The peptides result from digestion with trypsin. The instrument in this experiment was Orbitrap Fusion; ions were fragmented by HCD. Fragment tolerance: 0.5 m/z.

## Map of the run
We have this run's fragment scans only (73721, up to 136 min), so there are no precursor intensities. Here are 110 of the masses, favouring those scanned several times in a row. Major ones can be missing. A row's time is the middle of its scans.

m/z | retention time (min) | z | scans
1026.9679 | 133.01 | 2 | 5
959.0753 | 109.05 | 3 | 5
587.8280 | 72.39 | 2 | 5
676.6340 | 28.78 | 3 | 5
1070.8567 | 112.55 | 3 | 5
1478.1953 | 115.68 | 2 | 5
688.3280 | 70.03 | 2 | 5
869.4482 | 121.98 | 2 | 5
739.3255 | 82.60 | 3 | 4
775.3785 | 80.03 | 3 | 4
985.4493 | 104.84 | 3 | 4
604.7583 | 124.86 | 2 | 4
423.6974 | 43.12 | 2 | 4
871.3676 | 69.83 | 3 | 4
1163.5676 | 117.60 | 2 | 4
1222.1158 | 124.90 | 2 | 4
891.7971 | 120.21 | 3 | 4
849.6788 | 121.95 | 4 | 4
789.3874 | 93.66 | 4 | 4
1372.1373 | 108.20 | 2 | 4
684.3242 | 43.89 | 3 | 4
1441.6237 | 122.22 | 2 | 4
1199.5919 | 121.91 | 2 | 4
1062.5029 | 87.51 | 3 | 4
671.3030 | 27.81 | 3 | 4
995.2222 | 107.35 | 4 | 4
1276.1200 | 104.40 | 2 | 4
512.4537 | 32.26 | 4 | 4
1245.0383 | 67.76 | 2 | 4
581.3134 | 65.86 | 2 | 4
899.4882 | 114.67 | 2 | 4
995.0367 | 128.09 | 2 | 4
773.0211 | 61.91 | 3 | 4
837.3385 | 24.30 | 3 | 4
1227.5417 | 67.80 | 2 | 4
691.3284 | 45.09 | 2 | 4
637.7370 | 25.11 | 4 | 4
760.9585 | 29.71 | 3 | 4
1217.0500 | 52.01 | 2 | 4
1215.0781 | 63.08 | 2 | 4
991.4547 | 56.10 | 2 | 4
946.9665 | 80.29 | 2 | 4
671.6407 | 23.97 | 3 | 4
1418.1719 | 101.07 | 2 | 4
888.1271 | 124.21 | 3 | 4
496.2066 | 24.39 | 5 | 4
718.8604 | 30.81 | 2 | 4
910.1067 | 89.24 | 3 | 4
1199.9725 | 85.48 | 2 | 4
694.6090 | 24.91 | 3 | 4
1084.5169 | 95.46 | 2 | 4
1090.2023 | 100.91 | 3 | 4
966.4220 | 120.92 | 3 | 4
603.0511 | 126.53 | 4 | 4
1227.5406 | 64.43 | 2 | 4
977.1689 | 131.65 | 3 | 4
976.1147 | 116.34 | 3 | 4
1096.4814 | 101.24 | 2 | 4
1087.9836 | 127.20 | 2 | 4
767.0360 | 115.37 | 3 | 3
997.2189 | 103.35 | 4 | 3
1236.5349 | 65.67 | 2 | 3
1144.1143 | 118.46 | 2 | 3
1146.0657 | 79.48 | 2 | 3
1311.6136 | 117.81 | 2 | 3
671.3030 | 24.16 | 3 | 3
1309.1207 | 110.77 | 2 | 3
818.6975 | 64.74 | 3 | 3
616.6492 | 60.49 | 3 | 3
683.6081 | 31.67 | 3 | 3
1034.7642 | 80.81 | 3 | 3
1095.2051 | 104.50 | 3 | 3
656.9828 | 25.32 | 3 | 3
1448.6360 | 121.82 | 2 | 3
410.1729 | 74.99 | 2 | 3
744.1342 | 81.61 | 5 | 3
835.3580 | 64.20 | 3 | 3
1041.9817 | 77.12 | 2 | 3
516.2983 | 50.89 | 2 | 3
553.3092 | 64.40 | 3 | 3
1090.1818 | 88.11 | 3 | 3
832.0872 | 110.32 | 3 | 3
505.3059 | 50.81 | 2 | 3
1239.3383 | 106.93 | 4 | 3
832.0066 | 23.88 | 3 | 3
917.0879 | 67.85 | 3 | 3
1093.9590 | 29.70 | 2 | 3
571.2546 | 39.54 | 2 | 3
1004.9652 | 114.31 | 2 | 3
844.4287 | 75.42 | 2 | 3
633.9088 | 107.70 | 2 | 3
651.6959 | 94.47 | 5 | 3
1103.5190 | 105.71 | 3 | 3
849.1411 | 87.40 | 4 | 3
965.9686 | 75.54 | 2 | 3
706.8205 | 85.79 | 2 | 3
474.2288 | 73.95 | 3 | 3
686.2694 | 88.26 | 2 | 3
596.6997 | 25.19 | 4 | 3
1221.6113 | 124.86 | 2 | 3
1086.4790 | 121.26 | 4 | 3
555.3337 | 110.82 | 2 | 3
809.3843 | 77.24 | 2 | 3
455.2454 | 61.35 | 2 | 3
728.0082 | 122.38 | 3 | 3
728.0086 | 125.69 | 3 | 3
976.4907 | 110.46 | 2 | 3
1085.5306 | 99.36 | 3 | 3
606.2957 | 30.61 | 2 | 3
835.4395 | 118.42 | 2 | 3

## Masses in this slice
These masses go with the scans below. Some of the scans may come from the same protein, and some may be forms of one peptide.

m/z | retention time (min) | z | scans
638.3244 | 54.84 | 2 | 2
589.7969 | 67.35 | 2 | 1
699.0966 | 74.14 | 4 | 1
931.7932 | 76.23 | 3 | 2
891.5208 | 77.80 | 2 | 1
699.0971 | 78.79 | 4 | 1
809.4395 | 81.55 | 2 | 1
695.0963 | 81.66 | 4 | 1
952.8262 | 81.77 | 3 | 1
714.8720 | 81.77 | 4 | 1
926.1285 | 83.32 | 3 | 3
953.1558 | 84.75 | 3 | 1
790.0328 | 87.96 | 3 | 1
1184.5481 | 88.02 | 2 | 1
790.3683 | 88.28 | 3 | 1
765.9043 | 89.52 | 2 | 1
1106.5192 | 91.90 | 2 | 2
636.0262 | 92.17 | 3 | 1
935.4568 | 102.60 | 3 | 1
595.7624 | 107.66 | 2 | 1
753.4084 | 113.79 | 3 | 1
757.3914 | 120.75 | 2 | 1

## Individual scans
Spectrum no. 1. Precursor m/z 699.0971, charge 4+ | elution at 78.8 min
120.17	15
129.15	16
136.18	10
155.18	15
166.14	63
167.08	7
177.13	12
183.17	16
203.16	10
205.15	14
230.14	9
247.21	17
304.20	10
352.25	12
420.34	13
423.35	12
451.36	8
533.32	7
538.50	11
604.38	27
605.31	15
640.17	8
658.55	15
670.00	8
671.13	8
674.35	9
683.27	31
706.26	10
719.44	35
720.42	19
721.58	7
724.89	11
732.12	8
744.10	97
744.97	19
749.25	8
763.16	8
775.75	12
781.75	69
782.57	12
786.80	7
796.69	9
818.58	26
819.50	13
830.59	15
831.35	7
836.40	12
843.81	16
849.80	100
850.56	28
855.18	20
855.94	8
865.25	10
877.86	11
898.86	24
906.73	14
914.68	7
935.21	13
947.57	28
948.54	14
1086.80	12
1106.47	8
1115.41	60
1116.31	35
Proposed sequence: VM[+15.9949]GFIGGTSDRPAPISDKEVDAIMNR as its M+1 isotope
Confidence in the match: 85%
Peak assignments: 420.34 y3+ +MNR; 533.32 y4+ +I; 604.38 y5+ +A; 719.44 y6+ +D; 818.58 y7+ +V; 947.57 y8+ +E; 538.50 y9++ +K; 906.73 y16++; 1086.80 y20++; 1115.41 y21++ +G; 744.10 y21+++; 781.75 y22+++ +I; 849.80 y24+++ +GF; 898.86 y25+++ +M[+15.9949]; 247.21 b2+ +VM[+15.9949]; 304.20 b3+ +G; 451.36 b4+ +F; 914.68 b18-H2O++; 120.17 immonium F; 720.42 y6+ iso1; 819.50 y7+ iso1; 948.54 y8+ iso1

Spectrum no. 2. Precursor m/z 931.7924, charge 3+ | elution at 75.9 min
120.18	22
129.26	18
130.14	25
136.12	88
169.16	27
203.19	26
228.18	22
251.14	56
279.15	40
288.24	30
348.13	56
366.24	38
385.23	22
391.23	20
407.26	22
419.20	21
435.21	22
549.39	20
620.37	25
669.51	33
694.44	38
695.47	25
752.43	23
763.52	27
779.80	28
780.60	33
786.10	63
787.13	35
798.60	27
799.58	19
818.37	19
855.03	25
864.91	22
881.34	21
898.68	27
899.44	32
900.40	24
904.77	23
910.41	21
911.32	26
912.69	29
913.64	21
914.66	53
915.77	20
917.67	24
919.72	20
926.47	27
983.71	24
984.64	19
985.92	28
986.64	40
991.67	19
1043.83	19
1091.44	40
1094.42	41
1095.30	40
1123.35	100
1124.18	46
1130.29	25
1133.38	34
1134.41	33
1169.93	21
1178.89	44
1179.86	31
Proposed sequence: VMGFIGGTSDRPAPISDKEVDAIM[+15.9949]NR as its M+1 isotope
Confidence in the match: 40%
Peak assignments: 549.39 y4+; 620.37 y5+ +A; 1091.44 y9+; 752.43 y13++; 914.66 y16++ +RPA; 1094.42 y20++; 1123.35 y21++ +G; 855.03 y24+++ +GFI; 898.68 y25+++ +M; 288.24 b3+ +VMG; 435.21 b4+ +F; 763.52 b8+; 419.20 y3-NH3+; 203.19 a2+; 407.26 a4+; 120.18 immonium F

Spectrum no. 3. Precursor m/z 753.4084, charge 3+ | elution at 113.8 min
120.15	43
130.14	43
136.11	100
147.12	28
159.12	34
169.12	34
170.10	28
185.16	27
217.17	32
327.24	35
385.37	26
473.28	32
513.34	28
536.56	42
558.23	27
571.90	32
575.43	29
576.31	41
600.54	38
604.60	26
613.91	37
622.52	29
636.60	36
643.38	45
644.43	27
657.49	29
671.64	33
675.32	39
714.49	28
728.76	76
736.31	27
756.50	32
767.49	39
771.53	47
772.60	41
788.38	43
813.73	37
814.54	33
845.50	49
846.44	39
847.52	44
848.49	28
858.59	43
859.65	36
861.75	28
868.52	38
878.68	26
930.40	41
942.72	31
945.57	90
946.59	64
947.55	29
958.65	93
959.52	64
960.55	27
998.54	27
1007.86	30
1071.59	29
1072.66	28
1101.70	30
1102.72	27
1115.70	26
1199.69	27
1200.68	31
Proposed sequence: RLMEEEGILAGISSGAAVAAALK as its M+1 isotope
Confidence in the match: 80%
Peak assignments: 147.12 y1+ +K; 643.38 y7+; 714.49 y8+ +A; 771.53 y9+ +G; 858.59 y10+ +S; 945.57 y11+ +S; 1115.70 y13+ +GI; 558.23 y13++; 788.38 b6+; 845.50 b7+ +G; 958.65 b8+ +I; 1071.59 b9+ +L; 536.56 b9++; 571.90 b10++ +A; 1199.69 b11+ +G; 600.54 b11++; 385.37 y4-NH3+; 513.34 b4-NH3+; 473.28 y5+ or y11++; 946.59 y11+ iso1; 959.52 b8+ iso1

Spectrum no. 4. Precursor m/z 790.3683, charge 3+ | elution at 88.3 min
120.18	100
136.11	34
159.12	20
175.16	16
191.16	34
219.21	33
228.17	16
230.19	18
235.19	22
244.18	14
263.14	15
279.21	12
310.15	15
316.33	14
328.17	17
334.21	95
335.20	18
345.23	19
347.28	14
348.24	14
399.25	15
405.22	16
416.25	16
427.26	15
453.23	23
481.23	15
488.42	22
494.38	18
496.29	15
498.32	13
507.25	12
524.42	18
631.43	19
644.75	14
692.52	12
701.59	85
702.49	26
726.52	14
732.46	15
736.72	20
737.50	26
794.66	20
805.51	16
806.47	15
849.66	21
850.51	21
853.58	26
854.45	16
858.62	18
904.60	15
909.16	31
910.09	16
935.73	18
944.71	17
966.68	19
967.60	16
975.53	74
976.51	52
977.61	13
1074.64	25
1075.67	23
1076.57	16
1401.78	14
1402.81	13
Proposed sequence: FADFATQDAPTEVWGTHFTAR as its M+1 isotope
Confidence in the match: 85%
Peak assignments: 175.16 y1+ +R; 347.28 y3+ +TA; 494.38 y4+ +F; 631.43 y5+ +H; 732.46 y6+ +T; 975.53 y8+ +WG; 488.42 y8++; 1074.64 y9+ +V; 1401.78 y12+ +PTE; 701.59 y12++; 794.66 y14++ +DA; 858.62 y15++ +Q; 909.16 y16++ +T; 944.71 y17++ +A; 219.21 b2+ +FA; 334.21 b3+ +D; 481.23 b4+ +F; 228.17 y2-H2O+; 692.52 y12-H2O++; 849.66 y15-H2O++; 191.16 a2+; 316.33 y5++ or b3-H2O+; 120.18 immonium F; 159.12 immonium W; 976.51 y8+ iso1; 1402.81 y12+ iso1

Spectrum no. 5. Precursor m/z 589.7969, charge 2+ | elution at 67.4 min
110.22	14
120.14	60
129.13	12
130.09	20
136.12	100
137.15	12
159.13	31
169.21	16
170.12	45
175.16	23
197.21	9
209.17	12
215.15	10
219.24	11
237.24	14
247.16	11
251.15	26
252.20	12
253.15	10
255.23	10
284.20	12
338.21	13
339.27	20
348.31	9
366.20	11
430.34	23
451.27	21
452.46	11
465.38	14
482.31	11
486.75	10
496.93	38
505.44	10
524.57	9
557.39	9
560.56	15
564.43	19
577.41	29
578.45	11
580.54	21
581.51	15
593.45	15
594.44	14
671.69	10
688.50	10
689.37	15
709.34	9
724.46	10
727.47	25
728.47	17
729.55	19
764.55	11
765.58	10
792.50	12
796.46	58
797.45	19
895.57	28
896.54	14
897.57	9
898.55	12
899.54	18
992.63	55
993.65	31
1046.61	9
Proposed sequence: WPVSEEIYR
Confidence in the match: 99%
Peak assignments: 175.16 y1+ +R; 338.21 y2+ +Y; 451.27 y3+ +I; 580.54 y4+ +E; 709.34 y5+ +E; 796.46 y6+ +S; 895.57 y7+ +V; 992.63 y8+ +P; 496.93 y8++; 284.20 b2+ +WP; 136.12 immonium Y; 797.45 y6+ iso1; 896.54 y7+ iso1; 993.65 y8+ iso1

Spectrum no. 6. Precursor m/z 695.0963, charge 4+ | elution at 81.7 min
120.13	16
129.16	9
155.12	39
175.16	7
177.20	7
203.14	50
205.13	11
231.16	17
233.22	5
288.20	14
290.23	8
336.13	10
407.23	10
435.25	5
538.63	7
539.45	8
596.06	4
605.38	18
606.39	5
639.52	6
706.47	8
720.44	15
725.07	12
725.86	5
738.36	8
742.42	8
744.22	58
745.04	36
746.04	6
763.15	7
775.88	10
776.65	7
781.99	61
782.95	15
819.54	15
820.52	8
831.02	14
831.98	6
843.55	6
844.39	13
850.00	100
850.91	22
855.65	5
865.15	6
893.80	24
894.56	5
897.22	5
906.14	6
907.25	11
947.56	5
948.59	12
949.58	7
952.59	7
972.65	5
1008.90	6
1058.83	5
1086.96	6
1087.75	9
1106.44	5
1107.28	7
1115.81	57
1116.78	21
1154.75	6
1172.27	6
Proposed sequence: VMGFIGGTSDRPAPISDKEVDAIMN[+0.9840]R
Confidence in the match: 95%
Peak assignments: 175.16 y1+ +R; 290.23 y2+ +N[+0.9840]; 720.44 y6+; 819.54 y7+ +V; 948.59 y8+ +E; 907.25 y16++; 1058.83 y19++ +TSD; 1115.81 y21++ +GG; 744.22 y21+++; 1172.27 y22++ +I; 781.99 y22+++; 831.02 y23+++ +F; 850.00 y24+++ +G; 893.80 y25+++ +M; 231.16 b2+ +VM; 288.20 b3+ +G; 435.25 b4+ +F; 947.56 b10-H2O+; 203.14 a2+; 407.23 a4+; 605.38 y5+ or b6+; 725.07 y20+++ or b21+++; 120.13 immonium F; 820.52 y7+ iso1; 949.58 y8+ iso1

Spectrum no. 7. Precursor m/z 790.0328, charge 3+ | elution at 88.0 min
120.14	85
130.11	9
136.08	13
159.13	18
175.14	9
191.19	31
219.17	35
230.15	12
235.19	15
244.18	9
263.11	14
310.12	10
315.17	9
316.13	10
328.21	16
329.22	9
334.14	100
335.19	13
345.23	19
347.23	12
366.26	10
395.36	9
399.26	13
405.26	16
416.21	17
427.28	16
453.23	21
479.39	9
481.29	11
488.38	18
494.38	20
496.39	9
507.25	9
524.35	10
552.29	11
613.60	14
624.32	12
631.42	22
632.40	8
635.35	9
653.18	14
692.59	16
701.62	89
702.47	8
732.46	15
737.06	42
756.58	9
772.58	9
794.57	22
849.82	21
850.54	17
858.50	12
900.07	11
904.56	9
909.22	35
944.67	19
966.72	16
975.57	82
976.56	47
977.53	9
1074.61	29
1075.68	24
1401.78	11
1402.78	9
Proposed sequence: FADFATQDAPTEVWGTHFTAR
Confidence in the match: 90%
Peak assignments: 175.14 y1+ +R; 347.23 y3+ +TA; 494.38 y4+ +F; 631.42 y5+ +H; 732.46 y6+ +T; 395.36 y7++ +G; 975.57 y8+ +W; 488.38 y8++; 1074.61 y9+ +V; 653.18 y11++ +TE; 1401.78 y12+ +P; 701.62 y12++; 737.06 y13++ +A; 794.57 y14++ +D; 858.50 y15++ +Q; 909.22 y16++ +T; 944.67 y17++ +A; 219.17 b2+ +FA; 334.14 b3+ +D; 481.29 b4+ +F; 552.29 b5+ +A; 692.59 y12-H2O++; 900.07 y16-H2O++; 635.35 b6-H2O+; 191.19 a2+; 453.23 a4+; 316.13 b3-H2O+ or y5++; 120.14 immonium F; 159.13 immonium W; 632.40 y5+ iso1; 976.56 y8+ iso1; 1402.78 y12+ iso1

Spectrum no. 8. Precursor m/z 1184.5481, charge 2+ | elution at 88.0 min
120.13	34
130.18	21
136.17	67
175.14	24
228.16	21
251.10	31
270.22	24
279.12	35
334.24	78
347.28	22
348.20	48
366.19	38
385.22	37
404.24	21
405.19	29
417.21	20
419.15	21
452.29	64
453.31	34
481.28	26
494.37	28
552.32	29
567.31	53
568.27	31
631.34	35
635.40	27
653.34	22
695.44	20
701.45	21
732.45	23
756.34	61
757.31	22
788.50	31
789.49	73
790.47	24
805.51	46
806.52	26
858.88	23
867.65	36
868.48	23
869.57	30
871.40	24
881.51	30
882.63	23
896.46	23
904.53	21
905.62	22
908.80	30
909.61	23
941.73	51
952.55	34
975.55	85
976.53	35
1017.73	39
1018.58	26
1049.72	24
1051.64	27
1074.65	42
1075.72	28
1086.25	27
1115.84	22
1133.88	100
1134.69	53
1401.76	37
The same neutral mass as scan 7, in a different charge state and at about the same time. The peaks in common include scan 7's y3+, y4+, y5+, y6+, y8+, y9+, y12+ and y12++.
Proposed sequence: FADFATQDAPTEVWGTHFTAR
Confidence in the match: 99%
Peak assignments: 175.14 y1+ +R; 347.28 y3+ +TA; 494.37 y4+ +F; 631.34 y5+ +H; 732.45 y6+ +T; 789.49 y7+ +G; 975.55 y8+ +W; 1074.65 y9+ +V; 1401.76 y12+ +PTE; 701.45 y12++; 334.24 b3+ +FAD; 481.28 b4+ +F; 552.32 b5+ +A; 653.34 b6+ +T; 896.46 b8+ +QD; 228.16 y2-H2O+; 635.40 b6-H2O+; 790.47 y7+ iso1; 976.53 y8+ iso1

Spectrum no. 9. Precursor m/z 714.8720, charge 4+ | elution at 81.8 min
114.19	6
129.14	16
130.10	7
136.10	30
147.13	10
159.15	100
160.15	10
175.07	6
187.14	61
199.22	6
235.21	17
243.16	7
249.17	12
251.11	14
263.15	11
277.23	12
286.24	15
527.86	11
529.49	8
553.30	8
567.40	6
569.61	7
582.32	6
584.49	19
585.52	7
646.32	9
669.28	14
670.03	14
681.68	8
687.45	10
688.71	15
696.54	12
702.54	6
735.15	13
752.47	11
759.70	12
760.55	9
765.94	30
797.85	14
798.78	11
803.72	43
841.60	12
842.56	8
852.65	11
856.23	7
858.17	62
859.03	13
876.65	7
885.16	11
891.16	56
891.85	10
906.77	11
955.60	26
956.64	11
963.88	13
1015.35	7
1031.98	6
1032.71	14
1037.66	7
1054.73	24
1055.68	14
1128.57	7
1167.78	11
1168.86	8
Proposed sequence: SVVYICEHNTNGAMGIIVNKPLENLK
Confidence in the match: 90%
Peak assignments: 147.13 y1+ +K; 841.60 y7+; 955.60 y8+ +N; 1054.73 y9+ +V; 527.86 y9++; 1167.78 y10+ +I; 584.49 y10++; 735.15 y13++ +MGI; 856.23 y16++ +NGA; 906.77 y17++ +T; 963.88 y18++ +N; 1031.98 y19++ +H; 688.71 y19+++; 765.94 y21+++ +CE; 803.72 y22+++ +I; 858.17 y23+++ +Y; 891.16 y24+++ +V; 187.14 b2+ +SV; 286.24 b3+ +V; 129.14 y1-H2O+; 243.16 y2-NH3+; 1037.66 y9-NH3+; 1128.57 b10-H2O+; 159.15 a2+; 136.10 immonium Y; 842.56 y7+ iso1; 956.64 y8+ iso1; 1055.68 y9+ iso1; 1168.86 y10+ iso1

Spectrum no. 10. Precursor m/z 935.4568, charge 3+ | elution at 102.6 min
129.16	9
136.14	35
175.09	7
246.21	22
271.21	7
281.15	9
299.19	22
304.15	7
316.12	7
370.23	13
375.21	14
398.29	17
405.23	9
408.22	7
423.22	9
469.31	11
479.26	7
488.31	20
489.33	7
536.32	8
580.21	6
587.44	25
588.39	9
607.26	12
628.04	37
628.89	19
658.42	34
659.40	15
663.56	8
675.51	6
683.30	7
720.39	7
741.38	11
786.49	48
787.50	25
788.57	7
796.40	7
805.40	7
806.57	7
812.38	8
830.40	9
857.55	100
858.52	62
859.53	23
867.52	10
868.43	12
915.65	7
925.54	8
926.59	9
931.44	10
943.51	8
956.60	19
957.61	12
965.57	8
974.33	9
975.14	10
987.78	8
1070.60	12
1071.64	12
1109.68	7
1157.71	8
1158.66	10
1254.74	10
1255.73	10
Proposed sequence: ASYTMEFLKYDEAPSNVAQAVIEAR as its M+1 isotope
Confidence in the match: 65%
Lower-ranked matches: ASYTMEFLKYDEAPSN[+0.9840]VAQAVIEAR 10%
The 1 Da shift has two readings: isotope or deamidation.
Peak assignments (first sequence): 175.09 y1+ +R; 246.21 y2+ +A; 375.21 y3+ +E; 488.31 y4+ +I; 587.44 y5+ +V; 658.42 y6+ +A; 786.49 y7+ +Q; 857.55 y8+ +A; 956.60 y9+ +V; 1070.60 y10+ +N; 1157.71 y11+ +S; 1254.74 y12+ +P; 628.04 y12++; 663.56 y13++ +A; 931.44 y17++; 987.78 y18++ +L; 423.22 b4+; 683.30 b6+ +ME; 830.40 b7+ +F; 943.51 b8+ +L; 675.51 b11++ +KYD; 974.33 b17++; 1158.66 b21++; 304.15 b3-H2O+; 405.23 b4-H2O+; 812.38 b7-H2O+; 925.54 b8-H2O+; 136.14 immonium Y; 489.33 y4+ iso1; 588.39 y5+ iso1; 659.40 y6+ iso1; 787.50 y7+ iso1; 858.52 y8+ iso1; 957.61 y9+ iso1; 1255.73 y12+ iso1

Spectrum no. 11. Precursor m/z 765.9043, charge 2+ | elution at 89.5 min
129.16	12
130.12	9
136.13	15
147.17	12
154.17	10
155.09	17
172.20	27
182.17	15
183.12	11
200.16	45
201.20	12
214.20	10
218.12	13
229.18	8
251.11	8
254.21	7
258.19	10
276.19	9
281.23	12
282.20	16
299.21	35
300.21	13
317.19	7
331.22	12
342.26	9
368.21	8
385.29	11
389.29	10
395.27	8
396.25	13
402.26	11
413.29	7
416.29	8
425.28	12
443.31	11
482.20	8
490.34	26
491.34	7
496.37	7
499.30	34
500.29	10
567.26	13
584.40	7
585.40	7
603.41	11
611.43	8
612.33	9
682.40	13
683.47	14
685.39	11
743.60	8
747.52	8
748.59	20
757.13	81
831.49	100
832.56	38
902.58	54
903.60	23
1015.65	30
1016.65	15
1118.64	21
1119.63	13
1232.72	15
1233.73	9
Proposed sequence: QAVNCLAPMITLEK
Confidence in the match: 90%
Peak assignments: 147.17 y1+ +K; 276.19 y2+ +E; 389.29 y3+ +L; 490.34 y4+ +T; 603.41 y5+ +I; 831.49 y7+ +PM; 416.29 y7++; 902.58 y8+ +A; 1015.65 y9+ +L; 1118.64 y10+ +C; 1232.72 y11+ +N; 200.16 b2+ +QA; 299.21 b3+ +V; 413.29 b4+ +N; 129.16 y1-H2O+; 258.19 y2-H2O+; 182.17 b2-H2O+; 281.23 b3-H2O+; 282.20 b3-NH3+; 395.27 b4-H2O+; 396.25 b4-NH3+; 499.30 b5-NH3+; 611.43 b6-H2O+; 612.33 b6-NH3+; 682.40 b7-H2O+; 683.47 b7-NH3+; 172.20 a2+; 385.29 a4+; 757.13 precursor-H2O++; 491.34 y4+ iso1; 500.29 b5-NH3+ iso1; 832.56 y7+ iso1; 903.60 y8+ iso1; 1016.65 y9+ iso1; 1119.63 y10+ iso1; 1233.73 y11+ iso1

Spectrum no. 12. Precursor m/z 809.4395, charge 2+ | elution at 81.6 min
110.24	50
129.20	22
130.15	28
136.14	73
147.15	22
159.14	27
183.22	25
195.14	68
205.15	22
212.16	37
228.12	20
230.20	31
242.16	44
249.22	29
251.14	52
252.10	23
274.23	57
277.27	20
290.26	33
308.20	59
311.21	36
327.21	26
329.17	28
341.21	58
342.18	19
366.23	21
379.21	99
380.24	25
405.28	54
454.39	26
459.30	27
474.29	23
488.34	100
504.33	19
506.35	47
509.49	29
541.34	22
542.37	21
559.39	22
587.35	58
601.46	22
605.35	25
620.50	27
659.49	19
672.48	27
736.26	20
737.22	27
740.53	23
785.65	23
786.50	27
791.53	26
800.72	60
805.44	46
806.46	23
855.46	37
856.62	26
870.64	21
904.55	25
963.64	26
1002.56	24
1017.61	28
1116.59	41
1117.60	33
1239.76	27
Proposed sequence: HGLAPEEVLAFIHGK
Confidence in the match: 99%
Peak assignments: 147.15 y1+ +K; 341.21 y3+ +HG; 454.39 y4+ +I; 601.46 y5+ +F; 672.48 y6+ +A; 1239.76 y11+; 620.50 y11++; 195.14 b2+ +HG; 308.20 b3+ +L; 379.21 b4+ +A; 605.35 b6+ +PE; 1017.61 b10+; 509.49 b10++; 129.20 y1-H2O+; 130.15 y1-NH3+; 290.26 b3-H2O+; 459.30 b5-NH3+; 587.35 b6-H2O+; 800.72 precursor-H2O++; 380.24 b4+ iso1

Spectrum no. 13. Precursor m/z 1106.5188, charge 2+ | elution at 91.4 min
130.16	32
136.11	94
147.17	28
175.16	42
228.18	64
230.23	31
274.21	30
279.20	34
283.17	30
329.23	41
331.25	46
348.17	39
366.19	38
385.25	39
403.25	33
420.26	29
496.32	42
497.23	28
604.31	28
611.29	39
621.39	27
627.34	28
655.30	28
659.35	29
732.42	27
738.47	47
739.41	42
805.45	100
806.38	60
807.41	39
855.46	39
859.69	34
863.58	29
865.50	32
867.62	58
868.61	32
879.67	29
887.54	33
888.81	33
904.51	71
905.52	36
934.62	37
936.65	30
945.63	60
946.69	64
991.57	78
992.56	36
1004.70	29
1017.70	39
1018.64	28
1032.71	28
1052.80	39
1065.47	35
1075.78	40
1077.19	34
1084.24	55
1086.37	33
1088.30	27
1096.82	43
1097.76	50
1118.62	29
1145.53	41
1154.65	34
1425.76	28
Proposed sequence: GNNGDTLDLGTYGTTTLDEVR
Confidence in the match: 90%
Peak assignments: 175.16 y1+ +R; 274.21 y2+ +V; 403.25 y3+ +E; 732.42 y6+ +TLD; 934.62 y8+ +TT; 991.57 y9+ +G; 1154.65 y10+ +Y; 1425.76 y13+ +LGT; 655.30 b7-NH3+; 1097.76 precursor-H2O++; 136.11 immonium Y; 992.56 y9+ iso1

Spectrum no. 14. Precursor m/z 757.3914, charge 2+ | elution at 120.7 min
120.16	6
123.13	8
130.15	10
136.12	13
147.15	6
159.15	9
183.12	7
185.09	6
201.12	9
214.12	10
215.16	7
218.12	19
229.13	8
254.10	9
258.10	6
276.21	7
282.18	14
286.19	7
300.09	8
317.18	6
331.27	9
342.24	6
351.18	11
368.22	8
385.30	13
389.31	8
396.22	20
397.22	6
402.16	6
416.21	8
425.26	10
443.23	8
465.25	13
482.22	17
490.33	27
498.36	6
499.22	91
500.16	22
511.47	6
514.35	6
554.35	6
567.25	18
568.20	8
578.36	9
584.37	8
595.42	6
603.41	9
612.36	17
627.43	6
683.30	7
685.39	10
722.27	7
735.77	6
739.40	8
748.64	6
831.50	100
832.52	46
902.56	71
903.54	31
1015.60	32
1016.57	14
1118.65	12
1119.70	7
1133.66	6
Against scan 11, the neutral mass is about 17.03 Da lighter. The peaks in common include that scan's y3+, y4+, y5+, y7+, y7++, y8+, y9+ and y10+. Moved by the same mass: that scan's b2+ to 183.12, b3+ to 282.18, b4+ to 396.22.
Proposed sequence: [-17.0265]-QAVNCLAPMITLEK
Confidence in the match: 90%
Peak assignments: 147.15 y1+ +K; 276.21 y2+ +E; 389.31 y3+ +L; 490.33 y4+ +T; 603.41 y5+ +I; 831.50 y7+ +PM; 416.21 y7++; 902.56 y8+ +A; 1015.60 y9+ +L; 1118.65 y10+ +C; 183.12 b2+ +[-17.0265]-QA; 282.18 b3+ +V; 396.22 b4+ +N; 499.22 b5+ +C; 612.36 b6+ +L; 683.30 b7+ +A; 130.15 y1-NH3+; 258.10 y2-H2O+; 482.22 b5-NH3+; 595.42 b6-NH3+; 254.10 a3+; 368.22 a4+; 584.37 a6+; 748.64 precursor-H2O++; 397.22 b4+ iso1; 500.16 b5+ iso1; 832.52 y7+ iso1; 903.54 y8+ iso1; 1016.57 y9+ iso1; 1119.70 y10+ iso1

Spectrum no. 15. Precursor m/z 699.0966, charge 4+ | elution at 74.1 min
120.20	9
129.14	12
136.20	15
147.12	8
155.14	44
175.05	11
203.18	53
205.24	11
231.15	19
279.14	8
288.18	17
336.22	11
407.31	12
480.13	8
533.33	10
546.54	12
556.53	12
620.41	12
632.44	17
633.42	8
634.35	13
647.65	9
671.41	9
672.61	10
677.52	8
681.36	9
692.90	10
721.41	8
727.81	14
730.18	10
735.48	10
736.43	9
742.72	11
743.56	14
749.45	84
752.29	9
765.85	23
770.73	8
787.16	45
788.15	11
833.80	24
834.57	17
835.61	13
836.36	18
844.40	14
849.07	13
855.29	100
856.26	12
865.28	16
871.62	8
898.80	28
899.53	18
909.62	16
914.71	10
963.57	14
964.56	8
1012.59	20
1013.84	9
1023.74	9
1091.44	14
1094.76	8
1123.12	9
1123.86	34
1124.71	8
Proposed sequence: VMGFIGGTSDRPAPISDKEVDAIM[+15.9949]NR as its M+1 isotope
Confidence in the match: 85%
Peak assignments: 175.05 y1+ +R; 620.41 y5+; 735.48 y6+ +D; 963.57 y8+ +EV; 1091.44 y9+ +K; 546.54 y9++; 752.29 y13++; 914.71 y16++ +RPA; 677.52 y18+++ +SD; 1094.76 y20++ +GT; 730.18 y20+++; 749.45 y21+++ +G; 787.16 y22+++ +I; 898.80 y25+++ +MGF; 231.15 b2+ +VM; 288.18 b3+ +G; 203.18 a2+; 634.35 a7+; 120.20 immonium F; 964.56 y8+ iso1

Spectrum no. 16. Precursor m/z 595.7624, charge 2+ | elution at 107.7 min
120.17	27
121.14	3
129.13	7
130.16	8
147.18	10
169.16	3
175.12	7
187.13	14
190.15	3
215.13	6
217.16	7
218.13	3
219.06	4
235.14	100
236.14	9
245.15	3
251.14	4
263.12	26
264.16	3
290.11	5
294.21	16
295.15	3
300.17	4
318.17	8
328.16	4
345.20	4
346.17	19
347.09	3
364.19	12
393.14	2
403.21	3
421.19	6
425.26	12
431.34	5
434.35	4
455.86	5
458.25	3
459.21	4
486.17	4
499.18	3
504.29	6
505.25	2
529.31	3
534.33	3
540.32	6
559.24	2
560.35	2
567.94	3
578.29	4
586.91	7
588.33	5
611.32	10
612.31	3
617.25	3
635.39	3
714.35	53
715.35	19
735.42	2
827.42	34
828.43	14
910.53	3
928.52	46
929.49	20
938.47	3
Proposed sequence: DFTLCADMFK
Confidence in the match: 90%
Peak assignments: 147.18 y1+ +K; 294.21 y2+ +F; 425.26 y3+ +M; 540.32 y4+ +D; 611.32 y5+ +A; 714.35 y6+ +C; 827.42 y7+ +L; 928.52 y8+ +T; 263.12 b2+ +DF; 364.19 b3+ +T; 129.13 y1-H2O+; 130.16 y1-NH3+; 910.53 y8-H2O+; 245.15 b2-H2O+; 346.17 b3-H2O+; 459.21 b4-H2O+; 235.14 a2+; 120.17 immonium F; 612.31 y5+ iso1; 715.35 y6+ iso1; 828.43 y7+ iso1; 929.49 y8+ iso1

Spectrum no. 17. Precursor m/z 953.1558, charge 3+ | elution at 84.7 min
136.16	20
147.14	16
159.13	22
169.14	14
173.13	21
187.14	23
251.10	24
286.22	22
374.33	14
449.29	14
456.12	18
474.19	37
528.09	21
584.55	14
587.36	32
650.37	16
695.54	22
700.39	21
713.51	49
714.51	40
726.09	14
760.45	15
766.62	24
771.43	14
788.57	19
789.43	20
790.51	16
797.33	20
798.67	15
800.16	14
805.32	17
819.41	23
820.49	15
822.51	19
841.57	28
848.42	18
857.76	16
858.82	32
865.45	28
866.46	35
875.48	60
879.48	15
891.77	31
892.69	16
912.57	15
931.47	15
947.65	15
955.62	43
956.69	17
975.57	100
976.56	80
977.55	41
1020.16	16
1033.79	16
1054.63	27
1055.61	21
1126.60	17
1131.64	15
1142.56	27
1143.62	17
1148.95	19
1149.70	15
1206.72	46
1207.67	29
Against scan 9, the neutral mass is about 0.99 Da heavier. Shared peaks include that scan's b2+, b3+, y1+, y7+, y8+, y9+, y9++ and y10++.
Proposed sequence: SVVYICEHNTN[+0.9840]GAMGIIVNKPLENLK
Confidence in the match: 75%
Lower-ranked matches: SVVYICEHN[+0.9840]TNGAMGIIVNKPLENLK 10%
Localization is not certain.
Peak assignments (first sequence): 147.14 y1+ +K; 374.33 y3+ +NL; 713.51 y6+ +PLE; 841.57 y7+ +K; 955.62 y8+ +N; 1054.63 y9+ +V; 528.09 y9++; 584.55 y10++ +I; 1148.95 y21++; 187.14 b2+ +SV; 286.22 b3+ +V; 449.29 b4+ +Y; 931.47 b8+; 695.54 b13++; 789.43 b15++ +MG; 169.14 b2-H2O+; 159.13 a2+; 136.16 immonium Y; 956.69 y8+ iso1; 1055.61 y9+ iso1

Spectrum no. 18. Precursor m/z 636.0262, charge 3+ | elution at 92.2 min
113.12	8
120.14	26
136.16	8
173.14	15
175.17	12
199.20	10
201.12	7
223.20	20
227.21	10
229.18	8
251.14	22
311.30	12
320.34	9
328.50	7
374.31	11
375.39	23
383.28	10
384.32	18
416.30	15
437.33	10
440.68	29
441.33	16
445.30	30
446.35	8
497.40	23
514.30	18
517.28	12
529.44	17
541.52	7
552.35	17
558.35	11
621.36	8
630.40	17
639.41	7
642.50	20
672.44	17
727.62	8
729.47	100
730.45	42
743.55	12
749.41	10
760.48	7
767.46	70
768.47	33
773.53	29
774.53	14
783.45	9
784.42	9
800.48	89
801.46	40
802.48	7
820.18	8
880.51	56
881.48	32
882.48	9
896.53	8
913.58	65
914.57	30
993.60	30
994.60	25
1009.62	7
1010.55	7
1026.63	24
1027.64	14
Proposed sequence: HIPGFSQILLAGNLAQAR
Confidence in the match: 99%
Peak assignments: 175.17 y1+ +R; 374.31 y3+ +QA; 445.30 y4+ +A; 558.35 y5+ +L; 672.44 y6+ +N; 729.47 y7+ +G; 800.48 y8+ +A; 913.58 y9+ +L; 1026.63 y10+ +L; 251.14 b2+ +HI; 552.35 b5+ +PGF; 639.41 b6+ +S; 767.46 b7+ +Q; 384.32 b7++; 880.51 b8+ +I; 993.60 b9+ +L; 497.40 b9++; 229.18 y2-NH3+; 783.45 y8-NH3+; 896.53 y9-NH3+; 1009.62 y10-NH3+; 621.36 b6-H2O+; 749.41 b7-H2O+; 223.20 a2+ or y4++; 320.34 b6++ or a3+; 630.40 precursor-H2O+++; 120.14 immonium F; 446.35 y4+ iso1; 730.45 y7+ iso1; 768.47 b7+ iso1; 801.46 y8+ iso1; 881.48 b8+ iso1; 914.57 y9+ iso1; 1027.64 y10+ iso1

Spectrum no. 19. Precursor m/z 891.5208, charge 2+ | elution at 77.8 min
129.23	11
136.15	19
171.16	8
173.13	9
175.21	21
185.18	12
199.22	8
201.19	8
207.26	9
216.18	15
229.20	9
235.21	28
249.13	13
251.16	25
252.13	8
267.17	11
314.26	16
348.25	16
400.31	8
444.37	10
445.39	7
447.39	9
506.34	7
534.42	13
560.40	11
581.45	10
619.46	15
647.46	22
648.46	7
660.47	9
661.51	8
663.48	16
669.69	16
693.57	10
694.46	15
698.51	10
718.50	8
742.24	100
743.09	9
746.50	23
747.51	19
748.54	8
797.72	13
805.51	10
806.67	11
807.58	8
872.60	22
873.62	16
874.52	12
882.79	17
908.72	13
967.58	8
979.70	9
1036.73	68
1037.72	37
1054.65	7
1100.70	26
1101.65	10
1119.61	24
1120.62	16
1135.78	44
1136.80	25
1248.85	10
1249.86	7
Proposed sequence: GIEPHLVGATILHAVVR
Confidence in the match: 99%
Peak assignments: 175.21 y1+ +R; 444.37 y4+ +AVV; 581.45 y5+ +H; 694.46 y6+ +L; 807.58 y7+ +I; 908.72 y8+ +T; 979.70 y9+ +A; 1036.73 y10+ +G; 1135.78 y11+ +V; 1248.85 y12+ +L; 693.57 y13++ +H; 742.24 y14++ +P; 806.67 y15++ +E; 171.16 b2+ +GI; 534.42 b5+ +EPH; 647.46 b6+ +L; 746.50 b7+ +V; 506.34 a5+; 619.46 a6+; 718.50 a7+; 882.79 precursor-H2O++; 648.46 b6+ iso1; 1037.72 y10+ iso1; 1136.80 y11+ iso1; 1249.86 y12+ iso1

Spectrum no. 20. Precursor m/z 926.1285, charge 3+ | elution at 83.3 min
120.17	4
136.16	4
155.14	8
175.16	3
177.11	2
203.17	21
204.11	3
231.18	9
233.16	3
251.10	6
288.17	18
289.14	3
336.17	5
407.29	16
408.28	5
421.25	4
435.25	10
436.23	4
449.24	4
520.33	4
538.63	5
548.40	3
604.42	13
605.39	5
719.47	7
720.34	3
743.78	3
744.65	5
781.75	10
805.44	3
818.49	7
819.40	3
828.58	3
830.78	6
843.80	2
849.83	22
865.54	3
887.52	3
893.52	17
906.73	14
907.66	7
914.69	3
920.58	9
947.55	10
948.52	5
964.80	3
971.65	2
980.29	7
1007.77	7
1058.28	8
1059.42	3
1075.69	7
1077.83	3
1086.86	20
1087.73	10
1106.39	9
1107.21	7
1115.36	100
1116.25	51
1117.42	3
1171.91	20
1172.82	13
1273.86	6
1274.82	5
Against scan 6, the neutral mass is about 0.99 Da lighter. Shared peaks include that scan's b3+, b4+, y1+, y21++, y22++, y22+++, y24+++ and y25+++.
Proposed sequence: VMGFIGGTSDRPAPISDKEVDAIMNR
Confidence in the match: 99%
Peak assignments: 175.16 y1+ +R; 604.42 y5+; 719.47 y6+ +D; 818.49 y7+ +V; 947.55 y8+ +E; 1075.69 y9+ +K; 744.65 y13++; 828.58 y15++ +PA; 1007.77 y18++ +SDR; 1058.28 y19++ +T; 1086.86 y20++ +G; 1115.36 y21++ +G; 1171.91 y22++ +I; 781.75 y22+++; 1273.86 y24++ +GF; 849.83 y24+++; 893.52 y25+++ +M; 231.18 b2+ +VM; 288.17 b3+ +G; 435.25 b4+ +F; 548.40 b5+ +I; 980.29 b19++; 1106.39 y21-H2O++; 203.17 a2+; 407.29 a4+; 906.73 y16++ or b18-H2O++; 920.58 precursor-H2O+++; 120.17 immonium F; 436.23 b4+ iso1; 720.34 y6+ iso1; 819.40 y7+ iso1; 948.52 y8+ iso1

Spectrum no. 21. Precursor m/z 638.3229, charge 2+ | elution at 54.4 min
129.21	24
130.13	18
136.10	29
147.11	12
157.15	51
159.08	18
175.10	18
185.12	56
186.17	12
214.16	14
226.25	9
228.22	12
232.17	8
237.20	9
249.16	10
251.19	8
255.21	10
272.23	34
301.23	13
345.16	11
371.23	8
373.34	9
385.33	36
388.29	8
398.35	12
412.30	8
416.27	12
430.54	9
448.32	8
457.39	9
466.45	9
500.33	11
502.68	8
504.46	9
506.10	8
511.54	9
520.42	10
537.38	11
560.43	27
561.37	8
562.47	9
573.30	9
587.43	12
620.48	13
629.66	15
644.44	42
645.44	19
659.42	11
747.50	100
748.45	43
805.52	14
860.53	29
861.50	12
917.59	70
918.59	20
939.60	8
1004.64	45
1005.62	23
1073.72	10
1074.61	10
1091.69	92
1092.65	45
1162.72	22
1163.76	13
Proposed sequence: IASSGLCGSDLPR
Confidence in the match: 90%
Peak assignments: 175.10 y1+ +R; 385.33 y3+ +LP; 500.33 y4+ +D; 587.43 y5+ +S; 644.44 y6+ +G; 747.50 y7+ +C; 860.53 y8+ +L; 917.59 y9+ +G; 1004.64 y10+ +S; 1091.69 y11+ +S; 1162.72 y12+ +A; 185.12 b2+ +IA; 416.27 b5+ +SSG; 398.35 b5-H2O+; 388.29 a5+; 157.15 a2+ or y1-H2O+; 255.21 y2-NH3+ or b3-NH3+; 272.23 y2+ or b3+; 629.66 precursor-H2O++; 645.44 y6+ iso1; 748.45 y7+ iso1; 861.50 y8+ iso1; 918.59 y9+ iso1; 1005.62 y10+ iso1; 1092.65 y11+ iso1; 1163.76 y12+ iso1

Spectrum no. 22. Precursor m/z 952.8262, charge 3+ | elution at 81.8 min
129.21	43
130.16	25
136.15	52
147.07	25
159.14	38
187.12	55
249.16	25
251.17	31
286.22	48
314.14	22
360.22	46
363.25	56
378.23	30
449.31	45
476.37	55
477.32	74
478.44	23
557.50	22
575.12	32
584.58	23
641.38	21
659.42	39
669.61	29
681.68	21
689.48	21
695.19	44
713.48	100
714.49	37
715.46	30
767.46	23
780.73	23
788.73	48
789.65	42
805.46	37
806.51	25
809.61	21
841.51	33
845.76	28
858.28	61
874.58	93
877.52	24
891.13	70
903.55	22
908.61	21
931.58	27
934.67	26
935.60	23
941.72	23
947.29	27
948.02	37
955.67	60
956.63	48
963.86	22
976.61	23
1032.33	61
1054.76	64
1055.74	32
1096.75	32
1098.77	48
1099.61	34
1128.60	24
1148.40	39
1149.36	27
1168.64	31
Same neutral mass as scan 9, in a different charge state and at about the same time. Shared peaks include that scan's y1+, y7+, y8+, y9+, y10++, y18++, y19++ and y24+++.
Proposed sequence: SVVYICEHNTNGAMGIIVNKPLENLK
Confidence in the match: 90%
Peak assignments: 147.07 y1+ +K; 713.48 y6+; 841.51 y7+ +K; 955.67 y8+ +N; 1054.76 y9+ +V; 584.58 y10++ +I; 669.61 y12++ +GI; 963.86 y18++; 1032.33 y19++ +H; 1096.75 y20++ +E; 1148.40 y21++ +C; 891.13 y24+++ +VYI; 187.12 b2+ +SV; 286.22 b3+ +V; 449.31 b4+ +Y; 931.58 b8+; 659.42 b12++; 695.19 b13++ +A; 788.73 b15++ +MG; 845.76 b16++ +I; 1128.60 b10-H2O+; 159.14 a2+; 136.15 immonium Y; 714.49 y6+ iso1; 1055.74 y9+ iso1

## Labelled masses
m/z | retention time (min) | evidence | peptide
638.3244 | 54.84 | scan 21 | IASSGLCGSDLPR
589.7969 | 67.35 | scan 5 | WPVSEEIYR
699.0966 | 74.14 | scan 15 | VMGFIGGTSDRPAPISDKEVDAIM[+15.9949]NR as its M+1 isotope
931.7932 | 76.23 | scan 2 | VMGFIGGTSDRPAPISDKEVDAIM[+15.9949]NR as its M+1 isotope (only a guess)
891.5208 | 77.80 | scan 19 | GIEPHLVGATILHAVVR
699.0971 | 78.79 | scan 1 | VM[+15.9949]GFIGGTSDRPAPISDKEVDAIMNR as its M+1 isotope
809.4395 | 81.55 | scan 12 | HGLAPEEVLAFIHGK
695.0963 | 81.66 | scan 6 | VMGFIGGTSDRPAPISDKEVDAIMN[+0.9840]R
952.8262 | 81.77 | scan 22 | SVVYICEHNTNGAMGIIVNKPLENLK
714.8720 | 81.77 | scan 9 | SVVYICEHNTNGAMGIIVNKPLENLK
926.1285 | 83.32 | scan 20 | VMGFIGGTSDRPAPISDKEVDAIMNR
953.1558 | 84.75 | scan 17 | SVVYICEHNTN[+0.9840]GAMGIIVNKPLENLK (uncertain)
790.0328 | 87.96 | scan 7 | FADFATQDAPTEVWGTHFTAR
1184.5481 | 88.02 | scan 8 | FADFATQDAPTEVWGTHFTAR
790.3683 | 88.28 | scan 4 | FADFATQDAPTEVWGTHFTAR as its M+1 isotope
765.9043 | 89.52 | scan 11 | QAVNCLAPMITLEK
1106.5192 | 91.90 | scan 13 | GNNGDTLDLGTYGTTTLDEVR
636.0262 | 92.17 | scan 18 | HIPGFSQILLAGNLAQAR
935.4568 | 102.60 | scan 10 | ASYTMEFLKYDEAPSNVAQAVIEAR as its M+1 isotope (uncertain)
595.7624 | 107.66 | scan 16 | DFTLCADMFK
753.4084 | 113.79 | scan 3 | RLMEEEGILAGISSGAAVAAALK as its M+1 isotope (uncertain)
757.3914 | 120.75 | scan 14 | [-17.0265]-QAVNCLAPMITLEK